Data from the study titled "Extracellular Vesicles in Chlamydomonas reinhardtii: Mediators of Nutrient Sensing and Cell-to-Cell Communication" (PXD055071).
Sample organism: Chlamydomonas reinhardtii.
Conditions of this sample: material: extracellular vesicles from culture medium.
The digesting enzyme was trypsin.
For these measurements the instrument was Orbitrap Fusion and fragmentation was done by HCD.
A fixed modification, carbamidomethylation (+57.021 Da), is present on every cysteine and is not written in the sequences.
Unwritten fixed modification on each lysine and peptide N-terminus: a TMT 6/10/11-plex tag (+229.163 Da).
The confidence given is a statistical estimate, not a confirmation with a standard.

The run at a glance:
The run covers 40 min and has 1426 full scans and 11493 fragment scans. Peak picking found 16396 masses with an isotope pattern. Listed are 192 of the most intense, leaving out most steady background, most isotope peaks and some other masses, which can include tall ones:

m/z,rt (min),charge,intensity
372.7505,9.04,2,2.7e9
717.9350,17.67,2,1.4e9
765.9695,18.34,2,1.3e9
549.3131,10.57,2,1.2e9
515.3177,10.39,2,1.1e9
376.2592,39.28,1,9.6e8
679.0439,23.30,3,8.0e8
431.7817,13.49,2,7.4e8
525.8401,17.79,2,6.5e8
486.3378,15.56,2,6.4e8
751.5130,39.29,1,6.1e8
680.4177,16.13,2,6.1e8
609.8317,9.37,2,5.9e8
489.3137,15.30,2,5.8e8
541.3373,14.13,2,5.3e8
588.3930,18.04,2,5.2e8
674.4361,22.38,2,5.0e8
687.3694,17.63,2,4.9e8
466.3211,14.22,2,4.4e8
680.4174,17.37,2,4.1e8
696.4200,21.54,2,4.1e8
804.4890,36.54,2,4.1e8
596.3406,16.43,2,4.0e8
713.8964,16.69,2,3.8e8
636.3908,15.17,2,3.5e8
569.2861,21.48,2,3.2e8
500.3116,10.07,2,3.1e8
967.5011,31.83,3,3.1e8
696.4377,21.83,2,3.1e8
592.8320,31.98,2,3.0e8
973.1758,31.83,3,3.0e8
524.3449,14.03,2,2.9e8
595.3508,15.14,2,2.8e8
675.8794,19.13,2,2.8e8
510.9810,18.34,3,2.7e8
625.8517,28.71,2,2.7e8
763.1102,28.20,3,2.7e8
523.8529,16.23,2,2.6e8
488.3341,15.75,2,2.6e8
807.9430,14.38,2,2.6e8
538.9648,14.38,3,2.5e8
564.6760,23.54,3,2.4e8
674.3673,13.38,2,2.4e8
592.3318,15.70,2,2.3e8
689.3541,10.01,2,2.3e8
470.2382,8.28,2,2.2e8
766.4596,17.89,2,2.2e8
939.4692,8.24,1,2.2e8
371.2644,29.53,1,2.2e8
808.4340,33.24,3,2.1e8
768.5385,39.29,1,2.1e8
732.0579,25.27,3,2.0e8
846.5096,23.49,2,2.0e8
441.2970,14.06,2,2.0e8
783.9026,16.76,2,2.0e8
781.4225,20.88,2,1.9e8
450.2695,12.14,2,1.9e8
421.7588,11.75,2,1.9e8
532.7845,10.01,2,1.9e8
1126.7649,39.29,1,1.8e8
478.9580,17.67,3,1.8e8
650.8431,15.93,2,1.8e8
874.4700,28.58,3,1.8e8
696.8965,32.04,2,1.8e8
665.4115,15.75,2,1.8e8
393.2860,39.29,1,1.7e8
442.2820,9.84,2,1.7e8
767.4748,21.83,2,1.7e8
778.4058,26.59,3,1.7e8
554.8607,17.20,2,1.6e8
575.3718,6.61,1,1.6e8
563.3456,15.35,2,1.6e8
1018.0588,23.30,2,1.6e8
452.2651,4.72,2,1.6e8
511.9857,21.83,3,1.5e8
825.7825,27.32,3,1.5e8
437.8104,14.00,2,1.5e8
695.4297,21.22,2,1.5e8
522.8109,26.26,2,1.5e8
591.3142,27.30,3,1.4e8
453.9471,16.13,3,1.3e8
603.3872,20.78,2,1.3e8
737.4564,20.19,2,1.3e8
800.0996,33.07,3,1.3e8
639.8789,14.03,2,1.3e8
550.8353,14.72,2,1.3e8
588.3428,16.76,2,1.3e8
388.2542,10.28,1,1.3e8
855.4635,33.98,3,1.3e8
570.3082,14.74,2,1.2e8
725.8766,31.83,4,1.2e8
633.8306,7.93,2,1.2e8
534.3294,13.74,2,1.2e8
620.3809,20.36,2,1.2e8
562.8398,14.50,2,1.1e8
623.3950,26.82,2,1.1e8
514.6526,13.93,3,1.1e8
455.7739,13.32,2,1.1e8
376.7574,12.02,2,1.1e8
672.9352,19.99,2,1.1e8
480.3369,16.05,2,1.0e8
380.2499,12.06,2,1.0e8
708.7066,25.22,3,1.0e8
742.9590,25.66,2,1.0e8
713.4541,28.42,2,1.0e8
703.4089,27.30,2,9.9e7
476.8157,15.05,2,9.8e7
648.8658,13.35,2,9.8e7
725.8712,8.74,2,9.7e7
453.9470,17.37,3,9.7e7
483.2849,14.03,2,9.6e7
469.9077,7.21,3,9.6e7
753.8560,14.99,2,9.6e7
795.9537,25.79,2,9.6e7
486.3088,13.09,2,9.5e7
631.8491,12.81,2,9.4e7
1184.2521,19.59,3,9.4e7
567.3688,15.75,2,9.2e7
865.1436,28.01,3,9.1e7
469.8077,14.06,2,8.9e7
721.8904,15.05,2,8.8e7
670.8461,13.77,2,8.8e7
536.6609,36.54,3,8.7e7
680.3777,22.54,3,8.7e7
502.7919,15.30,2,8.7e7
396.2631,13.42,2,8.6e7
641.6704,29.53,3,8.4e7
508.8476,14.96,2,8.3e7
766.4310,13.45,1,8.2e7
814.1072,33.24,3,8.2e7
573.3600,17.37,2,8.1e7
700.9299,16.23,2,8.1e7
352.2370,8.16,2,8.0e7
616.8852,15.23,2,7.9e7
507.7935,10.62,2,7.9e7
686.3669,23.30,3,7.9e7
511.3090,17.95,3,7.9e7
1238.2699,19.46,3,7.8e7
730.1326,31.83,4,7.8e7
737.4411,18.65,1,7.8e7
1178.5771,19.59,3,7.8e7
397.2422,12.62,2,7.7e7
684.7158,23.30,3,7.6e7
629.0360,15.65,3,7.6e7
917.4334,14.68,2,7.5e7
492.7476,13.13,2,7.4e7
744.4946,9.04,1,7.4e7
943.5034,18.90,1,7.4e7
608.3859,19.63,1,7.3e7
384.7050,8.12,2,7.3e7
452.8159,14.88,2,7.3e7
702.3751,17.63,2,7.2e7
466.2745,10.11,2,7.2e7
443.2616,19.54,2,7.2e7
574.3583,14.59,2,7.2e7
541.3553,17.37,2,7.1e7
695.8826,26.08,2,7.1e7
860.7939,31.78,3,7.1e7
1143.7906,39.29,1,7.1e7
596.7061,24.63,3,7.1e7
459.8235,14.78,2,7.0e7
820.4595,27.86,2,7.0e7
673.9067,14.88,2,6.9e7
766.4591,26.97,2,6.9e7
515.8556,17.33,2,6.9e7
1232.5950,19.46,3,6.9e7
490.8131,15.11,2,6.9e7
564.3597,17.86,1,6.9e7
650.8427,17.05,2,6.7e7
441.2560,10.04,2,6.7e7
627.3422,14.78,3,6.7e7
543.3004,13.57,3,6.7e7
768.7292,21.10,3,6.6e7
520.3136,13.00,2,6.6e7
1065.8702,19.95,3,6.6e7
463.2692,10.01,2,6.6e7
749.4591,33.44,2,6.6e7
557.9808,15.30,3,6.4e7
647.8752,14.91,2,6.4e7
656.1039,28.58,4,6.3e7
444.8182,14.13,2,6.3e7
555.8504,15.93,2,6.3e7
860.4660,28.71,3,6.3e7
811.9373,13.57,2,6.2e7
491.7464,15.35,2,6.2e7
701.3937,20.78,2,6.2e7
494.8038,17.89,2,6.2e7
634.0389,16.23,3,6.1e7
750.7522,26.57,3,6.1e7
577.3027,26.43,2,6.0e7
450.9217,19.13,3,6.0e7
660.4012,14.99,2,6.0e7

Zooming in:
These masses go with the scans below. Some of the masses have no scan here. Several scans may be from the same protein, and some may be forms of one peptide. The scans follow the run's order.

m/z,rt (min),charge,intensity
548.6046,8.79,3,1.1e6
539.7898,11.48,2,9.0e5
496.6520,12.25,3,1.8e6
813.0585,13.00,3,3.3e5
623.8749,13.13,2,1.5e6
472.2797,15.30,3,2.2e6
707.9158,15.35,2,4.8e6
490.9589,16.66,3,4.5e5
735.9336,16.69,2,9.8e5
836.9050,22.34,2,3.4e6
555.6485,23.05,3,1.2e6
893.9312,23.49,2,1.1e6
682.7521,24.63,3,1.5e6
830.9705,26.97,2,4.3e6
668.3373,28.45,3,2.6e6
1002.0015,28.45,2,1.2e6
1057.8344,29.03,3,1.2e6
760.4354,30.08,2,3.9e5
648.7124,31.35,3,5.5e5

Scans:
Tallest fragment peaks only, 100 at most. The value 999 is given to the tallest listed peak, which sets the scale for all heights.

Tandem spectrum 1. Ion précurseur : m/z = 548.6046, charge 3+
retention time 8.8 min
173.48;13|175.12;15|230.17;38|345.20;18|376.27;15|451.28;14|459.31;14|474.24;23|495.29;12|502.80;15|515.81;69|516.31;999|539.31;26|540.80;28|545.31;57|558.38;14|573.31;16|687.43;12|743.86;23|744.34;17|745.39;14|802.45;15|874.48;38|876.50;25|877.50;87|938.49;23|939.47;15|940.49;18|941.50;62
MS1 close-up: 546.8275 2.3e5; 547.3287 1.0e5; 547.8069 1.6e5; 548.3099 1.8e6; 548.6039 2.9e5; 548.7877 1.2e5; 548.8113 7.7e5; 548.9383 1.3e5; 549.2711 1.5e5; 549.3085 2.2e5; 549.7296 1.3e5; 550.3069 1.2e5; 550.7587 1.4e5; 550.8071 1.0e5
Explained peaks: 175.12 = y1, 230.17 = intact tag
Putative peptide: EAFRDQDQSYR
Probability: 0.55
Alternative assignments: nothing close
Source protein: AP-1 complex subunit gamma (CHLRE_16g676650v5, A0A2K3CVC5), if the peptide is right

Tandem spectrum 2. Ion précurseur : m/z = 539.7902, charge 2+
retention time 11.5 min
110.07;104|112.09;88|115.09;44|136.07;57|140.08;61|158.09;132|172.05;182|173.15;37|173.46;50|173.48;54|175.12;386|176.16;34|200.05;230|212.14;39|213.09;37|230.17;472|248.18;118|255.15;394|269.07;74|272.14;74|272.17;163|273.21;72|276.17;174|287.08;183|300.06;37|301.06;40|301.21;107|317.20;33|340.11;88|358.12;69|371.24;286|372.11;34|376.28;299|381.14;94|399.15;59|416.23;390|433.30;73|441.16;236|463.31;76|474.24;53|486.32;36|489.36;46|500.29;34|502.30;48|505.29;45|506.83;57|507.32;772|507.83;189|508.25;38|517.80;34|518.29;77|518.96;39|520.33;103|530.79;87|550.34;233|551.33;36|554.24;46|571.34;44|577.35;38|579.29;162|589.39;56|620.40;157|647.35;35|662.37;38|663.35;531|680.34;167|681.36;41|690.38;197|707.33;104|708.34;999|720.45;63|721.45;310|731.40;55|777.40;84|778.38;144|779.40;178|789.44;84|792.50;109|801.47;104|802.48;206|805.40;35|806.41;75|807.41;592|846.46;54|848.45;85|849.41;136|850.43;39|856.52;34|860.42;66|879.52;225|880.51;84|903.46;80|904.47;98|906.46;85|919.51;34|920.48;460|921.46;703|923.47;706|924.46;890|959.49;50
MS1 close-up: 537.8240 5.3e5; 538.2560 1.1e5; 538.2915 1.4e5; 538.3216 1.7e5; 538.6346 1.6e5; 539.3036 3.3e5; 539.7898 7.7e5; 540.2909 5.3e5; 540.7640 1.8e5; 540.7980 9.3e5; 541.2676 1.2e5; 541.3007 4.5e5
Explained peaks: 175.12 = y1, 272.17 = y2, 371.24 = y3, 500.29 = y4, 663.35 = y5, 778.38 = y6, 301.21 = b1, 416.23 = b2, 579.29 = b3, 708.34 = b4, 807.41 = b5, 904.47 = b6, 158.09 = y1-NH3, 255.15 = y2-NH3, 273.21 = a1, 680.34 = a4, 530.79 = parent-H2O++, 112.09 = imm. R-NH3, 136.07 = imm. Y, 230.17 = intact tag
Putative peptide: ADYEVPR
Probability: 0.99
Alternative assignments: nothing close
Source protein: NADH:flavin oxidoreductase/NADH oxidase N-terminal domain-containing protein (CHLRE_17g727300v5, A8J6R7)

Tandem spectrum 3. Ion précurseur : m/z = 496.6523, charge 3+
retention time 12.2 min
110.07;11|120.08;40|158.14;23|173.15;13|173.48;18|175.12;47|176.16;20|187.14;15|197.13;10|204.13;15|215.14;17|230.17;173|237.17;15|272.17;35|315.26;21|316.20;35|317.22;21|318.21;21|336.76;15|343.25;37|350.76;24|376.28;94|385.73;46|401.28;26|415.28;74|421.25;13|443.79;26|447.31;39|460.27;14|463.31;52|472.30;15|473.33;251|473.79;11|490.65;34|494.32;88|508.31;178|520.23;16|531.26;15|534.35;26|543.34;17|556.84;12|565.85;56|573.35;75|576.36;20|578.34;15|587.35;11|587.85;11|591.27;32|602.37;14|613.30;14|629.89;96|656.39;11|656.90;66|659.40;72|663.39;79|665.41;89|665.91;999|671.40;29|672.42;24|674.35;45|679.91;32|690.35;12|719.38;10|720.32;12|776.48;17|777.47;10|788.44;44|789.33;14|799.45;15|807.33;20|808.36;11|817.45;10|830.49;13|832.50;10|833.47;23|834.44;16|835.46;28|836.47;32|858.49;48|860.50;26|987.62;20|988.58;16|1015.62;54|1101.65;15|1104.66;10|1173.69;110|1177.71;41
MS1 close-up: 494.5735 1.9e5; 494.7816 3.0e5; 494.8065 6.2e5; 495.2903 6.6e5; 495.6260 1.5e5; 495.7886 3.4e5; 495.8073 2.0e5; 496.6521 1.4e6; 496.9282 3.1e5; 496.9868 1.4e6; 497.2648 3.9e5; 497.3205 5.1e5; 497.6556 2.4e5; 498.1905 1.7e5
Explained peaks: 376.28 = y1, 473.33 = y2, 237.17 = y2++, 602.37 = y3, 659.40 = y4, 788.44 = y5, 573.35 = y6++, 343.25 = b1, 350.76 = b2++, 415.28 = b3++, 443.79 = b4++, 1015.62 = b5, 508.31 = b5++, 556.84 = b6++, 315.26 = a1, 987.62 = a5, 490.65 = parent-H2O+++, 230.17 = intact tag
Putative peptide: LKEGEPK
Probability: 0.99
Alternative assignments: nothing close
Source protein: ribose-phosphate diphosphokinase (CHLRE_09g394550v5, A0A2K3DD97)

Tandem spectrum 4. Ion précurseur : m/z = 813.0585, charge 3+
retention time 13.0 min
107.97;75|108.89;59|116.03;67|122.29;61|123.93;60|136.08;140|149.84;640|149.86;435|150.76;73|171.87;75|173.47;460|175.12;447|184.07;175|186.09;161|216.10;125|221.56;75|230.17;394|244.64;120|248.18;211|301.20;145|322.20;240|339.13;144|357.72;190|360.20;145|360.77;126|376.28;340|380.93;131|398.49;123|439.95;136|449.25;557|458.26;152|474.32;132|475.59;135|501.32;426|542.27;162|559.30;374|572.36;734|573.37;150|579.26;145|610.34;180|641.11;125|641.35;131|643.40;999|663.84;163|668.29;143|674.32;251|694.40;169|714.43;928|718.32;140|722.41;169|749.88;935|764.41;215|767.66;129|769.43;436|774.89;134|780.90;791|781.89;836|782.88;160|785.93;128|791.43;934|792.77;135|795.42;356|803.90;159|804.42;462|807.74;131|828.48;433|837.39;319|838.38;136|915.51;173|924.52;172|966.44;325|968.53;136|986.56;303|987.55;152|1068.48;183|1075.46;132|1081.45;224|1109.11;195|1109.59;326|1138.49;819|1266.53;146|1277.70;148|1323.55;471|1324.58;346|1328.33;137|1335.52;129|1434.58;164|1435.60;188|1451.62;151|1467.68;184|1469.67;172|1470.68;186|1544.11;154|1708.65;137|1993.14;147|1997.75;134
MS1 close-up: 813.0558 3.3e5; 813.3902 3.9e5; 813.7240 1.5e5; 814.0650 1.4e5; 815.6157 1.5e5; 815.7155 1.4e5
Explained peaks: 175.12 = y1, 360.20 = y3, 559.30 = y5, 674.32 = y6, 837.39 = y7, 966.44 = y8, 1081.45 = y9, 1138.49 = y10, 1266.53 = y11, 1323.55 = y12, 1451.62 = y13, 501.32 = b3, 572.36 = b4, 643.40 = b5, 714.43 = b6, 828.48 = b7, 915.51 = b8, 986.56 = b9, 542.27 = y5-NH3, 1434.58 = y13-NH3, 968.53 = b9-H2O, 136.08 = imm. Y, 230.17 = intact tag, 1435.60 = y13-NH3 13C
Putative peptide: SALAAANSAQGQGDEYDQAANR
Probability: 0.99
Alternative assignments: nothing close
Source protein: ATP synthase F1 complex delta/epsilon subunit N-terminal domain-containing protein (CHLRE_11g467707v5, A8J9X1)

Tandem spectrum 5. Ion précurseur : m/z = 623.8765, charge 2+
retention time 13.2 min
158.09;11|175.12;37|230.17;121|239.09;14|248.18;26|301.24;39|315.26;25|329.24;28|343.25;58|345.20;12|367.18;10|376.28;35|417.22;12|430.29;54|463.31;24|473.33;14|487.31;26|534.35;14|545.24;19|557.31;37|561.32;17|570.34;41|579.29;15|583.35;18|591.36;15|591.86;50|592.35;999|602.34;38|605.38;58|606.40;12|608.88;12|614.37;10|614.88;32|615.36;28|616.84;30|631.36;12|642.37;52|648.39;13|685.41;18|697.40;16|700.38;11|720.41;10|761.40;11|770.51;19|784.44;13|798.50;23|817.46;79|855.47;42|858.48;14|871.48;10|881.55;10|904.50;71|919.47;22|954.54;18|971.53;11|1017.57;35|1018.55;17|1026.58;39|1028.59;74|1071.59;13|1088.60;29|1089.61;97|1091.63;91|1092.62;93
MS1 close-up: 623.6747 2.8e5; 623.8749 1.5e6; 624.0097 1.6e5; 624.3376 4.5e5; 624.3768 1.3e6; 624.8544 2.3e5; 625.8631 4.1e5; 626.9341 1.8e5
Explained peaks: 376.28 = y1, 463.31 = y2, 534.35 = y3, 605.38 = y4, 720.41 = y5, 817.46 = y6, 904.50 = y7, 343.25 = b1, 430.29 = b2, 642.37 = b4, 784.44 = b6, 871.48 = b7, 315.26 = a1, 614.37 = a4, 614.88 = parent-H2O++, 615.36 = parent-NH3++, 230.17 = intact tag
Putative peptide: LSPDAASK
Probability: 0.98
Alternative assignments: nothing close
Source protein: Uncharacterized protein (CHLRE_16g673050v5, A0A2K3CVL2)

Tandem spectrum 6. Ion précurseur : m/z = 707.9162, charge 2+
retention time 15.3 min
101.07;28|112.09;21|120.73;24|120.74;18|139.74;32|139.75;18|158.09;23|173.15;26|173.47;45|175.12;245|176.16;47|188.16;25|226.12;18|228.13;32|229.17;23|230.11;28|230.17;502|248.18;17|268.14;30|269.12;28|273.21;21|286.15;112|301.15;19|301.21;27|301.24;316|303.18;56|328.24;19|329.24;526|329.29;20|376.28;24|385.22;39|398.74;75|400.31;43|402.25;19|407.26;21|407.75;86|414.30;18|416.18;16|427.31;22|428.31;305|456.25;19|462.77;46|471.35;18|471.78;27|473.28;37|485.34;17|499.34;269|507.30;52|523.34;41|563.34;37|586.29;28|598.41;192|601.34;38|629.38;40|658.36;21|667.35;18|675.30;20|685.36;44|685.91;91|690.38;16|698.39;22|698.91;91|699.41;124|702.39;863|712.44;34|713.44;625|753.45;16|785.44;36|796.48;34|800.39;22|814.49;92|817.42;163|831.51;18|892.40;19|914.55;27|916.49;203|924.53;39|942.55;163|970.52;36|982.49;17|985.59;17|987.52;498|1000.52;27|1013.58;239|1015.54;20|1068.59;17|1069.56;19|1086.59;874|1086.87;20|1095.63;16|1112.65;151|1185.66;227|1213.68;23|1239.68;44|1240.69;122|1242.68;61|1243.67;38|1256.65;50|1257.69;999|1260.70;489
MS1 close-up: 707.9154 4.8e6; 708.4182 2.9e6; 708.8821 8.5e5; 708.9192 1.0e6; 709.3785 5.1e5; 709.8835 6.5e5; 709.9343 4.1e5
Explained peaks: 175.12 = y1, 303.18 = y2, 402.25 = y3, 473.28 = y4, 601.34 = y5, 702.39 = y6, 817.42 = y7, 916.49 = y8, 987.52 = y9, 1086.59 = y10, 329.24 = b1, 428.31 = b2, 499.34 = b3, 598.41 = b4, 713.44 = b5, 814.49 = b6, 942.55 = b7, 1013.58 = b8, 1112.65 = b9, 158.09 = y1-NH3, 286.15 = y2-NH3, 385.22 = y3-NH3, 456.25 = y4-NH3, 685.36 = y6-NH3, 800.39 = y7-NH3, 1068.59 = y10-H2O, 1069.56 = y10-NH3, 796.48 = b6-H2O, 924.53 = b7-H2O, 1095.63 = b9-NH3, 301.24 = a1, 400.31 = a2, 471.35 = a3, 914.55 = a7, 985.59 = a8, 698.91 = parent-H2O++, 699.41 = parent-NH3++, 228.13 = internal-VQ, 230.11 = internal-TQ, 301.15 = internal-TQA, 416.18 = internal-DTQA, 101.07 = imm. Q, 112.09 = imm. R-NH3, 230.17 = intact tag
Putative peptide: VVAVDTQAVQR
Probability: 0.99
Alternative assignments: nothing close
Source protein: AP-1 complex subunit gamma (CHLRE_16g676650v5, A0A2K3CVC5)

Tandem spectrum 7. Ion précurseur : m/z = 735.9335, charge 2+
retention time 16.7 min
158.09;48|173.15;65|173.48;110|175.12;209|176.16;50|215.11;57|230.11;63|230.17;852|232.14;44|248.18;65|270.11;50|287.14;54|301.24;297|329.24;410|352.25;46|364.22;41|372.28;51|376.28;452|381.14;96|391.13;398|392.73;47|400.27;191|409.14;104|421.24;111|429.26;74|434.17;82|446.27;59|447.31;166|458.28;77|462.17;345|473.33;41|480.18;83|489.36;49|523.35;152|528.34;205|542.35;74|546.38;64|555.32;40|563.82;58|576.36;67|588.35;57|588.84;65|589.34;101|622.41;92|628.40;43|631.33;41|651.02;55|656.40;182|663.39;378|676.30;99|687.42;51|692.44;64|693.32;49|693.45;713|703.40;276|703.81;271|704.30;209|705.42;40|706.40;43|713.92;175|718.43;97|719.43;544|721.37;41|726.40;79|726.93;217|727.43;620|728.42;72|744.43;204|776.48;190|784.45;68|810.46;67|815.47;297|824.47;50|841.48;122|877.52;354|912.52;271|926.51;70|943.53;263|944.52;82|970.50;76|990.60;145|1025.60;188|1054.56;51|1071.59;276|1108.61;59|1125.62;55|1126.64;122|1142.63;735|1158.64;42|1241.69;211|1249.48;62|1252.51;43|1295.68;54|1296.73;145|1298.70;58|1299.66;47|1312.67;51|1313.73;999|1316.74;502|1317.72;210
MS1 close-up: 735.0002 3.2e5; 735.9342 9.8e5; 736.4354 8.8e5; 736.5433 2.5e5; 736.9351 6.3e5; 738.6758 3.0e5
Explained peaks: 175.12 = y1, 232.14 = y2, 446.27 = y4, 687.42 = y7, 744.43 = y8, 815.47 = y9, 943.53 = y10, 1071.59 = y11, 1142.63 = y12, 329.24 = b1, 400.27 = b2, 528.34 = b3, 656.40 = b4, 727.43 = b5, 784.45 = b6, 841.48 = b7, 912.52 = b8, 1025.60 = b9, 1126.64 = b10, 158.09 = y1-NH3, 215.11 = y2-NH3, 926.51 = y10-NH3, 1054.56 = y11-NH3, 1125.62 = y12-NH3, 301.24 = a1, 372.28 = a2, 628.40 = a4, 726.93 = parent-H2O++, 230.17 = intact tag
Putative peptide: VAQQAGGAITLGR
Probability: 0.99
Alternative assignments: nothing close
Source protein: ribose-phosphate diphosphokinase (CHLRE_09g394550v5, A0A2K3DD97)

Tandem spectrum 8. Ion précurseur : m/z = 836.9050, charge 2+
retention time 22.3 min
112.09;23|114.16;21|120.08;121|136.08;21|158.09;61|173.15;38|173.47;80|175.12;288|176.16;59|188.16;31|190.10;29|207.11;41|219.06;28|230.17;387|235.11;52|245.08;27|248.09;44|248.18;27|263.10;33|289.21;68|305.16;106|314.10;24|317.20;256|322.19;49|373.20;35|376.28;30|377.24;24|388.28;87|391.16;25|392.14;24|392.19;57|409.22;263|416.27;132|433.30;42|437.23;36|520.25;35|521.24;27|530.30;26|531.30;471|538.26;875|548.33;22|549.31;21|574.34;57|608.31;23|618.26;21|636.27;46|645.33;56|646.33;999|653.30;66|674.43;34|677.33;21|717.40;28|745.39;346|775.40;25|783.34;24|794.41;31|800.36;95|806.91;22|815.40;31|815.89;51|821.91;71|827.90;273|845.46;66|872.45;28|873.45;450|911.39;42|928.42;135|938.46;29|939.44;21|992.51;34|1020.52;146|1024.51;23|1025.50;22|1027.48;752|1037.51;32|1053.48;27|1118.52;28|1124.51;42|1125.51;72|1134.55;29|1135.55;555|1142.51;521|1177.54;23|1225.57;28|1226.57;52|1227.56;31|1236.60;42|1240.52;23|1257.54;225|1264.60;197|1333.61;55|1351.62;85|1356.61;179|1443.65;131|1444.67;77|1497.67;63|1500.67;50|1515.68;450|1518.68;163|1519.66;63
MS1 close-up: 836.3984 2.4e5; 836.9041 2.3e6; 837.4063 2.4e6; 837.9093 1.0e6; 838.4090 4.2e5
Explained peaks: 175.12 = y1, 322.19 = y2, 409.22 = y3, 538.26 = y4, 800.36 = y6, 928.42 = y7, 1027.48 = y8, 1142.51 = y9, 1257.54 = y10, 1356.61 = y11, 317.20 = b1, 416.27 = b2, 531.30 = b3, 646.33 = b4, 745.39 = b5, 873.45 = b6, 1020.52 = b7, 1135.55 = b8, 1264.60 = b9, 1351.62 = b10, 158.09 = y1-NH3, 305.16 = y2-NH3, 392.19 = y3-NH3, 520.25 = y4-H2O, 521.24 = y4-NH3, 636.27 = y5-NH3, 783.34 = y6-NH3, 911.39 = y7-NH3, 1124.51 = y9-H2O, 1240.52 = y10-NH3, 1118.52 = b8-NH3, 1333.61 = b10-H2O, 289.21 = a1, 388.28 = a2, 717.40 = a5, 845.46 = a6, 1236.60 = a9, 827.90 = parent-H2O++, 207.11 = internal-SF-CO, 235.11 = internal-SF, 245.08 = internal-DE, 263.10 = internal-FD, 391.16 = internal-QFD, 392.14 = internal-FDE, 112.09 = imm. R-NH3, 120.08 = imm. F, 230.17 = intact tag
Putative peptide: SVDDVQFDESFR
Probability: 0.99
Alternative assignments: nothing close
Source protein: Calcineurin-like phosphoesterase domain-containing protein (CHLRE_06g259650v5, A0A2K3DMK1)

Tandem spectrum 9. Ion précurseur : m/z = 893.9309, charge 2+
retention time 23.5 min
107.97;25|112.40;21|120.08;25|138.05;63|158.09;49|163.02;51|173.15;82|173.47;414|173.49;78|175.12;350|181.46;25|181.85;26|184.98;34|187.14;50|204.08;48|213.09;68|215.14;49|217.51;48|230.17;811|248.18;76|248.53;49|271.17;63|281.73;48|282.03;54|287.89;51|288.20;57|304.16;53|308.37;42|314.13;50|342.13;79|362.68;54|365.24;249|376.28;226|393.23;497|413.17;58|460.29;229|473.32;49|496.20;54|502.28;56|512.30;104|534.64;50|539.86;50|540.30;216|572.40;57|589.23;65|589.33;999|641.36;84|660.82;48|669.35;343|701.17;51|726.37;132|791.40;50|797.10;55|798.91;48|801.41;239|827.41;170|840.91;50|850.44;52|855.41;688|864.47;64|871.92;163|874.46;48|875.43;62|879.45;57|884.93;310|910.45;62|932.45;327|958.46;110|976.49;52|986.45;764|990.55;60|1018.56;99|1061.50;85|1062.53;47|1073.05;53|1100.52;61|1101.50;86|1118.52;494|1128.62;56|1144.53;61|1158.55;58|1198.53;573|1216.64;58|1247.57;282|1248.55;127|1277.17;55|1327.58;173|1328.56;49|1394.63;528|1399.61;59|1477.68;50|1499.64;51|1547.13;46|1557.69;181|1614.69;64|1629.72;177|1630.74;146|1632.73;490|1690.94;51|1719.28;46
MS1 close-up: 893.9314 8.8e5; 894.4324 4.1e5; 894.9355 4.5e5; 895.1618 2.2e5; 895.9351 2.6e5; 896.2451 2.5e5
Explained peaks: 175.12 = y1, 288.20 = y2, 460.29 = y4, 589.33 = y5, 801.41 = y7, 932.45 = y8, 1061.50 = y9, 1118.52 = y10, 1247.57 = y11, 1394.63 = y12, 393.23 = b1, 540.30 = b2, 669.35 = b3, 726.37 = b4, 855.41 = b5, 986.45 = b6, 1198.53 = b8, 1327.58 = b9, 158.09 = y1-NH3, 271.17 = y2-NH3, 1100.52 = y10-H2O, 365.24 = a1, 512.30 = a2, 641.36 = a3, 827.41 = a5, 958.46 = a6, 884.93 = parent-H2O++, 187.14 = internal-TI-CO, 213.09 = internal-PD, 215.14 = internal-TI, 342.13 = internal-PDE, 413.17 = internal-PDEA, 120.08 = imm. F, 230.17 = intact tag
Putative peptide: YFEGEMPDEATIR
Probability: 0.99
Alternative assignments: nothing close
Source protein: Elongation factor G, chloroplastic (CHLRE_02g076250v5, A0A2K3E076)

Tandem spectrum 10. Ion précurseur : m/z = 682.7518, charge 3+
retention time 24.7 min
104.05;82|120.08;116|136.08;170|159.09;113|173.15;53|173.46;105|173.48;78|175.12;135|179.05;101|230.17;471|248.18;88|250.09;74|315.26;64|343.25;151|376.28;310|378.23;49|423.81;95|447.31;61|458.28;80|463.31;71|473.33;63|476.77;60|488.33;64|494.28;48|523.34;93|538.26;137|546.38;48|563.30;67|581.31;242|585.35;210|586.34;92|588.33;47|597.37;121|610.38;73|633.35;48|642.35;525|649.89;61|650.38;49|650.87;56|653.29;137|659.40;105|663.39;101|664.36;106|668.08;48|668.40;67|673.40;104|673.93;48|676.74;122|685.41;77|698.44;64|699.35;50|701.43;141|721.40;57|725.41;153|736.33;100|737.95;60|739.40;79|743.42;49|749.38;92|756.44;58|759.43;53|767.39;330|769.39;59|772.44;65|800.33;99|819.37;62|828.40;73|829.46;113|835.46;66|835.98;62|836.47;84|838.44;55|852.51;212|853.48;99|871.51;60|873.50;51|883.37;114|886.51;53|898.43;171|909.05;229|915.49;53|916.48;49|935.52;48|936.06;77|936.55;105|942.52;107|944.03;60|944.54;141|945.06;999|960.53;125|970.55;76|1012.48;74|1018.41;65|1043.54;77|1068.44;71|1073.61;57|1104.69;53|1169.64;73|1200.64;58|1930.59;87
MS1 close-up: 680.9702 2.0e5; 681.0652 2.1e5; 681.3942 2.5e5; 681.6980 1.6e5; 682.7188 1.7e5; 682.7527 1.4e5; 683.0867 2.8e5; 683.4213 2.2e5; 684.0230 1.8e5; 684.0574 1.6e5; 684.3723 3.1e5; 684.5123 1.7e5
Explained peaks: 376.28 = y1, 423.81 = y3++, 488.33 = y4++, 1104.69 = y5, 737.95 = y8++, 852.51 = y10++, 343.25 = b1, 829.46 = b5, 1200.64 = b8, 835.98 = b10++, 315.26 = a1, 676.74 = parent-H2O+++, 230.17 = intact tag
Putative peptide: LTQEQIEELKK
Probability: 0.90
Alternative assignments: nothing close
Source protein: tRNA (adenine(58)-N(1))-methyltransferase non-catalytic subunit TRM6 (CHLRE_12g543100v5, A0A2K3D6S5)

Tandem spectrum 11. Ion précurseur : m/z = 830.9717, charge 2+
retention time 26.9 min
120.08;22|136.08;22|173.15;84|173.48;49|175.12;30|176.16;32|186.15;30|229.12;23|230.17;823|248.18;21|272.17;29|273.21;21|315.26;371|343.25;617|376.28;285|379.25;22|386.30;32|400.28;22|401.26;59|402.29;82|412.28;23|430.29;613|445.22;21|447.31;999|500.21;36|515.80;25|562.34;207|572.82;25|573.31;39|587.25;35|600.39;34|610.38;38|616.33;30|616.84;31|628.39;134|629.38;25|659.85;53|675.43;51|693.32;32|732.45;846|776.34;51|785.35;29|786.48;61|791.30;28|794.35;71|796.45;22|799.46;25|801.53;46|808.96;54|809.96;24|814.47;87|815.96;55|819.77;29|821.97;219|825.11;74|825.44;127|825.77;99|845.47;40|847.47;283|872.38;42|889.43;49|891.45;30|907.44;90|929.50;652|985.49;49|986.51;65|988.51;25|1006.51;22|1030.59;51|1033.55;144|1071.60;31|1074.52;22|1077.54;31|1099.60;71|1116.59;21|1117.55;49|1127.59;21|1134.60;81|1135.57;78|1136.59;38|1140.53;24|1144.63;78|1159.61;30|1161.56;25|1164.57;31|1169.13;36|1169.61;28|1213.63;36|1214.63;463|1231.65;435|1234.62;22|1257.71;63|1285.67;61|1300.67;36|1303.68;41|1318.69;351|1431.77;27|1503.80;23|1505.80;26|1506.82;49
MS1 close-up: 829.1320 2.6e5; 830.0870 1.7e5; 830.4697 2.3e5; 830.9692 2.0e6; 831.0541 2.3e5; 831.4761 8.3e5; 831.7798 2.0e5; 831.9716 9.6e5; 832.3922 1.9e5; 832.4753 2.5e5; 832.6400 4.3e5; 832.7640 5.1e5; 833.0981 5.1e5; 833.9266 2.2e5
Explained peaks: 376.28 = y1, 447.31 = y2, 562.34 = y3, 675.43 = y4, 732.45 = y5, 847.47 = y6, 1033.55 = y7, 1134.60 = y8, 1231.65 = y9, 616.33 = y9++, 1318.69 = y10, 659.85 = y10++, 343.25 = b1, 430.29 = b2, 628.39 = b4, 814.47 = b5, 929.50 = b6, 986.51 = b7, 1099.60 = b8, 1214.63 = b9, 1285.67 = b10, 1116.59 = y8-H2O, 1213.63 = y9-H2O, 1300.67 = y10-H2O, 412.28 = b2-H2O, 610.38 = b4-H2O, 796.45 = b5-H2O, 315.26 = a1, 402.29 = a2, 600.39 = a4, 1071.60 = a8, 821.97 = parent-H2O++, 229.12 = internal-LD, 500.21 = internal-PTWD, 230.17 = intact tag, 616.84 = y9++ 13C
Putative peptide: ISPTWDGLDAK
Probability: 0.99
Alternative assignments: nothing close
Source protein: Uncharacterized protein (CHLRE_16g673050v5, A0A2K3CVL2)

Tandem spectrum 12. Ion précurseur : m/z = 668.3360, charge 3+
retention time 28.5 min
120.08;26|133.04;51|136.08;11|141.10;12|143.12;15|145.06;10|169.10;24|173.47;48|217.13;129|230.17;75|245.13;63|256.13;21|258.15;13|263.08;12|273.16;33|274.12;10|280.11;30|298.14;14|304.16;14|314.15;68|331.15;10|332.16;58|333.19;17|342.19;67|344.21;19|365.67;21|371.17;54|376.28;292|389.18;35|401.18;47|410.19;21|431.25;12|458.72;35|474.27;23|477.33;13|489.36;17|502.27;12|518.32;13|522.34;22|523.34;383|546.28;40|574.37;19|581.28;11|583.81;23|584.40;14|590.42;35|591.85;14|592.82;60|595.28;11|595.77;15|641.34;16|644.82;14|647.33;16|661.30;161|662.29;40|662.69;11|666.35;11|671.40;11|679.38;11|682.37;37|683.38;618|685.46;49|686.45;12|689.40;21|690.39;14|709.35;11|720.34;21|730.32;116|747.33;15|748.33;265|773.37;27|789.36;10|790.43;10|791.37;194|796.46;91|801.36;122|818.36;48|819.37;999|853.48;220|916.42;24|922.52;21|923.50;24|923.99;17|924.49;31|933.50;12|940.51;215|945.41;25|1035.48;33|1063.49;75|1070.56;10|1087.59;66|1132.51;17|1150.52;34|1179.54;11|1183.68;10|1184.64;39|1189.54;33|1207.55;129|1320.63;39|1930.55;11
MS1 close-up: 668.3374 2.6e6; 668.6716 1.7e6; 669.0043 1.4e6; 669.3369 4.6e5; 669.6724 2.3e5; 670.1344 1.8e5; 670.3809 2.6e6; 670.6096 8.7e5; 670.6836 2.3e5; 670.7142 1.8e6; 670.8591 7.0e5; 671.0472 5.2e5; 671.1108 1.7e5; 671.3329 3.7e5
Explained peaks: 376.28 = y1, 523.34 = y2, 683.38 = y3, 342.19 = y3++, 796.46 = y4, 853.48 = y5, 940.51 = y6, 1087.59 = y7, 1184.64 = y8, 592.82 = y8++, 344.21 = b1, 431.25 = b2, 546.28 = b3, 661.30 = b4, 748.33 = b5, 819.37 = b6, 916.42 = b7, 1063.49 = b8, 1150.52 = b9, 1207.55 = b10, 1320.63 = b11, 666.35 = y3-NH3, 1070.56 = y7-NH3, 583.81 = y8-H2O++, 730.32 = b5-H2O, 801.36 = b6-H2O, 1132.51 = b9-H2O, 1189.54 = b10-H2O, 720.34 = a5, 791.37 = a6, 141.10 = internal-AP-CO, 145.06 = internal-SG, 169.10 = internal-AP, 217.13 = internal-PF-CO, 245.13 = internal-PF, 256.13 = internal-SAP, 258.15 = internal-SGL, 274.12 = internal-LC, 314.15 = internal-PFS-H2O, 331.15 = internal-GLC, 332.16 = internal-PFS, 389.18 = internal-PFSG, 502.27 = internal-PFSGL, 120.08 = imm. F, 133.04 = imm. C(cam), 230.17 = intact tag
Putative peptide: NSDDSAPFSGLCFK
Probability: 0.99
Alternative assignments: nothing close
Source protein: Elongation factor G, chloroplastic (CHLRE_02g076250v5, A0A2K3E076)

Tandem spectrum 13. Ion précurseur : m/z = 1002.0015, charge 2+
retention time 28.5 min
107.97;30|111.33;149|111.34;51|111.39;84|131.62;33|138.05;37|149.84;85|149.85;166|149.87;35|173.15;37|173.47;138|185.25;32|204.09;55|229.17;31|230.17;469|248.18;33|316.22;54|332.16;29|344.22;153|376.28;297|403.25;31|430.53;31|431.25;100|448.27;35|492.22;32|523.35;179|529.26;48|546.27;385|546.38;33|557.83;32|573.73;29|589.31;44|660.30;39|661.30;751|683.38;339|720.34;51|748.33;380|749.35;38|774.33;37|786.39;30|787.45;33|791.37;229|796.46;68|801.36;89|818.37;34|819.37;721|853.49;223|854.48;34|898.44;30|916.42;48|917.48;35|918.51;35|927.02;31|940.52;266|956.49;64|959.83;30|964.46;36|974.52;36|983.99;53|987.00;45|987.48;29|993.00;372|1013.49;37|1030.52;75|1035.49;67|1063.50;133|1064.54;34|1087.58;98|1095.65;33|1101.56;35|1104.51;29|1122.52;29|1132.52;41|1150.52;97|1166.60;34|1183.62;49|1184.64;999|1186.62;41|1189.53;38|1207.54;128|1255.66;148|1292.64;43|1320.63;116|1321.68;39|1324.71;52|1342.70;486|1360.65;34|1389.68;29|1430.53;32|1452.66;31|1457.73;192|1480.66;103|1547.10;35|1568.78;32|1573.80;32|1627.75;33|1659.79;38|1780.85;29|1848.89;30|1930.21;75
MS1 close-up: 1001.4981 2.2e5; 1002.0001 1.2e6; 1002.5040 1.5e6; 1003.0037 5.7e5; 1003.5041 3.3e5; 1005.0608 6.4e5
Same neutral mass as scan 12, in a different charge state and at about the same time. The peaks in common include that scan's y1, y2, y3, y4, y5, y6, y7 and y8.
Explained peaks: 376.28 = y1, 523.35 = y2, 683.38 = y3, 796.46 = y4, 853.49 = y5, 940.52 = y6, 1087.58 = y7, 1184.64 = y8, 1255.66 = y9, 1342.70 = y10, 1457.73 = y11, 1659.79 = y13, 344.22 = b1, 431.25 = b2, 546.27 = b3, 661.30 = b4, 748.33 = b5, 819.37 = b6, 916.42 = b7, 1063.50 = b8, 1150.52 = b9, 1207.54 = b10, 1320.63 = b11, 1480.66 = b12, 1627.75 = b13, 1324.71 = y10-H2O, 801.36 = b6-H2O, 1132.52 = b9-H2O, 1189.53 = b10-H2O, 316.22 = a1, 403.25 = a2, 720.34 = a5, 791.37 = a6, 1035.49 = a8, 1292.64 = a11, 1452.66 = a12, 993.00 = parent-H2O++, 332.16 = internal-PFS, 230.17 = intact tag
Putative peptide: NSDDSAPFSGLCFK
Probability: 0.99
Alternative assignments: nothing close
Source protein: Elongation factor G, chloroplastic (CHLRE_02g076250v5, A0A2K3E076)

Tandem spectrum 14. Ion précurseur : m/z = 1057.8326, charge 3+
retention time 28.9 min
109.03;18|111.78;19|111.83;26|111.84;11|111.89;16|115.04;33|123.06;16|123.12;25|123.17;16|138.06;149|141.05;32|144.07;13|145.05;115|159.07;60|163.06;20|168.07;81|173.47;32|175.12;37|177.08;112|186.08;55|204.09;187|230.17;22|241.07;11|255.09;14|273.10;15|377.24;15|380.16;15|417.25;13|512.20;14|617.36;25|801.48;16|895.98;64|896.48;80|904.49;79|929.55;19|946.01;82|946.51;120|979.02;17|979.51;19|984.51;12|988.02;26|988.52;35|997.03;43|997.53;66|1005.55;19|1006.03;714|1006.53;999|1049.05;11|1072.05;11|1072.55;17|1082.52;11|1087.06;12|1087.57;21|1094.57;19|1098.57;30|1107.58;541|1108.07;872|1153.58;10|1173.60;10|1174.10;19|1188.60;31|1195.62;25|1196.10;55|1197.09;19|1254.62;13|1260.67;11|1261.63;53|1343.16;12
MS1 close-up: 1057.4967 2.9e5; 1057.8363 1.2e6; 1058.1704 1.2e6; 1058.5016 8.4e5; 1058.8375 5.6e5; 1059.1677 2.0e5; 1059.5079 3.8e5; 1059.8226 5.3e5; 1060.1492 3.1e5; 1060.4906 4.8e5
Explained peaks: 175.12 = y1, 417.25 = y3, 617.36 = y5, 801.48 = y7, 929.55 = y8, 1260.67 = y11, 377.24 = b1, 1173.60 = b9-H2O, 1261.63 = b10-NH3, 138.06 = oxonium HexNAc fragment, 144.07 = oxonium HexNAc fragment, 168.07 = oxonium HexNAc-2H2O, 186.08 = oxonium HexNAc-H2O, 204.09 = oxonium HexNAc, 512.20 = oxonium HexHexNAcFuc, 904.49 = Y0++, 1006.03 = Y1++, 1107.58 = Y2++, 1188.60 = Y3++, 230.17 = intact tag, 1006.53 = Y1++ 13C, 1108.07 = Y2++ 13C
Putative peptide: FGNTTEQAISILER plus an N-glycan near 1363 Da; its composition is open, taking the precursor as the M+1 isotope peak
Probability: 0.90
Alternative assignments: nothing close
Source protein: Uncharacterized protein (CHLRE_12g551350v5, A0A2K3D657)

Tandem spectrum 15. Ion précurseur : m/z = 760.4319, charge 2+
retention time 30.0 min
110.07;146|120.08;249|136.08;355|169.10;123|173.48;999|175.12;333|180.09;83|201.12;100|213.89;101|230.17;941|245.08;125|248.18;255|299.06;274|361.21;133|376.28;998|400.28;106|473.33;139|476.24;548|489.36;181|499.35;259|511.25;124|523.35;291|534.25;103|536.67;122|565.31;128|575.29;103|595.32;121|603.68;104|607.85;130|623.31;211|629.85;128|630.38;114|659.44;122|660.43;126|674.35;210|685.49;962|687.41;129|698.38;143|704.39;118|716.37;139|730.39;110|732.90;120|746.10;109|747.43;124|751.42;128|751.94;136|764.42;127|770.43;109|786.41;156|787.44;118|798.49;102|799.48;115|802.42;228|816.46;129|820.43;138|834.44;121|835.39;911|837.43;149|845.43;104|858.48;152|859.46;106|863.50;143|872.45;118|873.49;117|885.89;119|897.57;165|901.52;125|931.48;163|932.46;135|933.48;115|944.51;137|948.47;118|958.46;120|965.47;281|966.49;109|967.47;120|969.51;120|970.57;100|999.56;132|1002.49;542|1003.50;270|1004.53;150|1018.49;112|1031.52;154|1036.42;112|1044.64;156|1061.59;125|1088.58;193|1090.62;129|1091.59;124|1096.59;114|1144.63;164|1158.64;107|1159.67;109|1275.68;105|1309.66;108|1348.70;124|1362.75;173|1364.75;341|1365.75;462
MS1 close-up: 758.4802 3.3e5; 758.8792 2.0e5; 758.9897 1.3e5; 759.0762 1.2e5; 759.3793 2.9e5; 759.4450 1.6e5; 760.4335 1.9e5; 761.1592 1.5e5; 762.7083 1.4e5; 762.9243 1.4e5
Explained peaks: 376.28 = y1, 489.36 = y2, 685.49 = y4, 897.57 = y6, 1044.64 = y7, 1159.67 = y8, 361.21 = b1, 476.24 = b2, 623.31 = b3, 835.39 = b5, 1031.52 = b7, 595.32 = a3, 751.42 = parent-H2O++, 120.08 = imm. F, 230.17 = intact tag
Putative peptide: MDFPDPVIK
Probability: 0.98
Alternative assignments: nothing close
Source protein: Elongation factor G, chloroplastic (CHLRE_02g076250v5, A0A2K3E076)

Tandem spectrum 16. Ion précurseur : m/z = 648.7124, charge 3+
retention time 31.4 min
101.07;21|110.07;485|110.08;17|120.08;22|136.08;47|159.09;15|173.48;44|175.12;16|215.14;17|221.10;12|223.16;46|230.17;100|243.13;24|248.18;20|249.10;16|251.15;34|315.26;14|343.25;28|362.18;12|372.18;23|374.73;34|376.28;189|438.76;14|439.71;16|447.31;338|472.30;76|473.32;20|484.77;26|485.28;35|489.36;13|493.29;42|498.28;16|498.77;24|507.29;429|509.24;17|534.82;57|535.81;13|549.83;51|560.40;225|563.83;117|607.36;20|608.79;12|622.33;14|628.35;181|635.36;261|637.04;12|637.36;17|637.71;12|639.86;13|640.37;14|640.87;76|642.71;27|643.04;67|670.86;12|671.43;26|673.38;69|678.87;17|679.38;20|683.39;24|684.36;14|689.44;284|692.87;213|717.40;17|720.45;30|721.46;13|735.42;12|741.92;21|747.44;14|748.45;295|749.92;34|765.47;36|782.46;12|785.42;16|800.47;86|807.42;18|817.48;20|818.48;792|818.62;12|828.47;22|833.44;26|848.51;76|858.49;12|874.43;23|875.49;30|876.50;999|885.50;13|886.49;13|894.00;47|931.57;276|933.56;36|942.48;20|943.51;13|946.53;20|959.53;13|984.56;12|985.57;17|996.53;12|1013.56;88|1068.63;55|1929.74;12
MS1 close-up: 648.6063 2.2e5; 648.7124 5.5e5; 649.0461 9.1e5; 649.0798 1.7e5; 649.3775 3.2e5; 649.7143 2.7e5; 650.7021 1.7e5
Explained peaks: 376.28 = y1, 447.31 = y2, 560.40 = y3, 689.44 = y4, 818.48 = y5, 931.57 = y6, 1068.63 = y7, 534.82 = y7++, 343.25 = b1, 472.30 = b2, 635.36 = b3, 748.45 = b4, 876.50 = b5, 1013.56 = b6, 507.29 = b6++, 563.83 = b7++, 628.35 = b8++, 692.87 = b9++, 671.43 = y4-H2O, 800.47 = y5-H2O, 858.49 = b5-H2O, 996.53 = b6-NH3, 498.28 = b6-H2O++, 498.77 = b6-NH3++, 315.26 = a1, 607.36 = a3, 720.45 = a4, 848.51 = a5, 985.57 = a6, 642.71 = parent-H2O+++, 643.04 = parent-NH3+++, 215.14 = internal-IE-CO, 223.16 = internal-HI-CO, 243.13 = internal-IE, 251.15 = internal-HI, 372.18 = internal-IEE, 509.24 = internal-HIEE, 101.07 = imm. Q, 110.07 = imm. H, 136.08 = imm. Y, 230.17 = intact tag
Putative peptide: LEYIQHIEEIAK
Probability: 0.99
Alternative assignments: nothing close
Source protein: glutamine--tRNA ligase (CHLRE_14g614900v5, A0A2K3CXL9)

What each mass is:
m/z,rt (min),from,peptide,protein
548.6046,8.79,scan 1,EAFRDQDQSYR (uncertain),"AP-1 complex subunit gamma (A0A2K3CVC5), if the peptide is right"
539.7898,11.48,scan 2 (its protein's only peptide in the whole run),ADYEVPR,NADH:flavin oxidoreductase/NADH oxidase N-terminal domain-containing protein (A8J6R7) (rests on one peptide)
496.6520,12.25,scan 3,LKEGEPK,ribose-phosphate diphosphokinase (A0A2K3DD97)
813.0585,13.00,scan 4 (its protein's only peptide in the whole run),SALAAANSAQGQGDEYDQAANR,ATP synthase F1 complex delta/epsilon subunit N-terminal domain-containing protein (A8J9X1) (rests on one peptide)
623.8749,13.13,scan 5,LSPDAASK,Uncharacterized protein (A0A2K3CVL2)
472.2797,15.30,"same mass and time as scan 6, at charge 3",VVAVDTQAVQR,AP-1 complex subunit gamma (A0A2K3CVC5)
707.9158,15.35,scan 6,VVAVDTQAVQR,AP-1 complex subunit gamma (A0A2K3CVC5)
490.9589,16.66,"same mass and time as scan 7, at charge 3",VAQQAGGAITLGR,ribose-phosphate diphosphokinase (A0A2K3DD97)
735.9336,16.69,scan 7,VAQQAGGAITLGR,ribose-phosphate diphosphokinase (A0A2K3DD97)
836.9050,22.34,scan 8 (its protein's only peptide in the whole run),SVDDVQFDESFR,Calcineurin-like phosphoesterase domain-containing protein (A0A2K3DMK1) (rests on one peptide)
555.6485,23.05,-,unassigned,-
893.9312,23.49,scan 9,YFEGEMPDEATIR,"Elongation factor G, chloroplastic (A0A2K3E076)"
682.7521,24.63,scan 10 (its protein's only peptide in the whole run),LTQEQIEELKK,tRNA (adenine(58)-N(1))-methyltransferase non-catalytic subunit TRM6 (A0A2K3D6S5) (rests on one peptide)
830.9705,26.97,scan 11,ISPTWDGLDAK,Uncharacterized protein (A0A2K3CVL2)
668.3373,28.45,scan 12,NSDDSAPFSGLCFK,"Elongation factor G, chloroplastic (A0A2K3E076)"
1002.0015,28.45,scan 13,NSDDSAPFSGLCFK,"Elongation factor G, chloroplastic (A0A2K3E076)"
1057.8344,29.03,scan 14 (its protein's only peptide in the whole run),"FGNTTEQAISILER, glycosylated (about 1363 Da of glycan, composition uncertain), taking the precursor as the M+1 isotope peak",Uncharacterized protein (A0A2K3D657) (rests on one peptide)
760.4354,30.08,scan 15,MDFPDPVIK,"Elongation factor G, chloroplastic (A0A2K3E076)"
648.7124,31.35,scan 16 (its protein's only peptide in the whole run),LEYIQHIEEIAK,glutamine--tRNA ligase (A0A2K3CXL9) (rests on one peptide)

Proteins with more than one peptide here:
- Scans 3 and 7: 2 peptides of ribose-phosphate diphosphokinase (CHLRE_09g394550v5, A0A2K3DD97). These scans cover residues 50-62 and 244-250 of its 348 residues.
- Scans 5 and 11: 2 peptides of Uncharacterized protein (CHLRE_16g673050v5, A0A2K3CVL2). These scans cover residues 149-159 and 164-171 of its 185 residues.
- Scans 9, 12, 13 and 15: 3 peptides of Elongation factor G, chloroplastic (CHLRE_02g076250v5, A0A2K3E076). These scans cover residues 308-320, 381-394 and 480-488 of its 776 residues.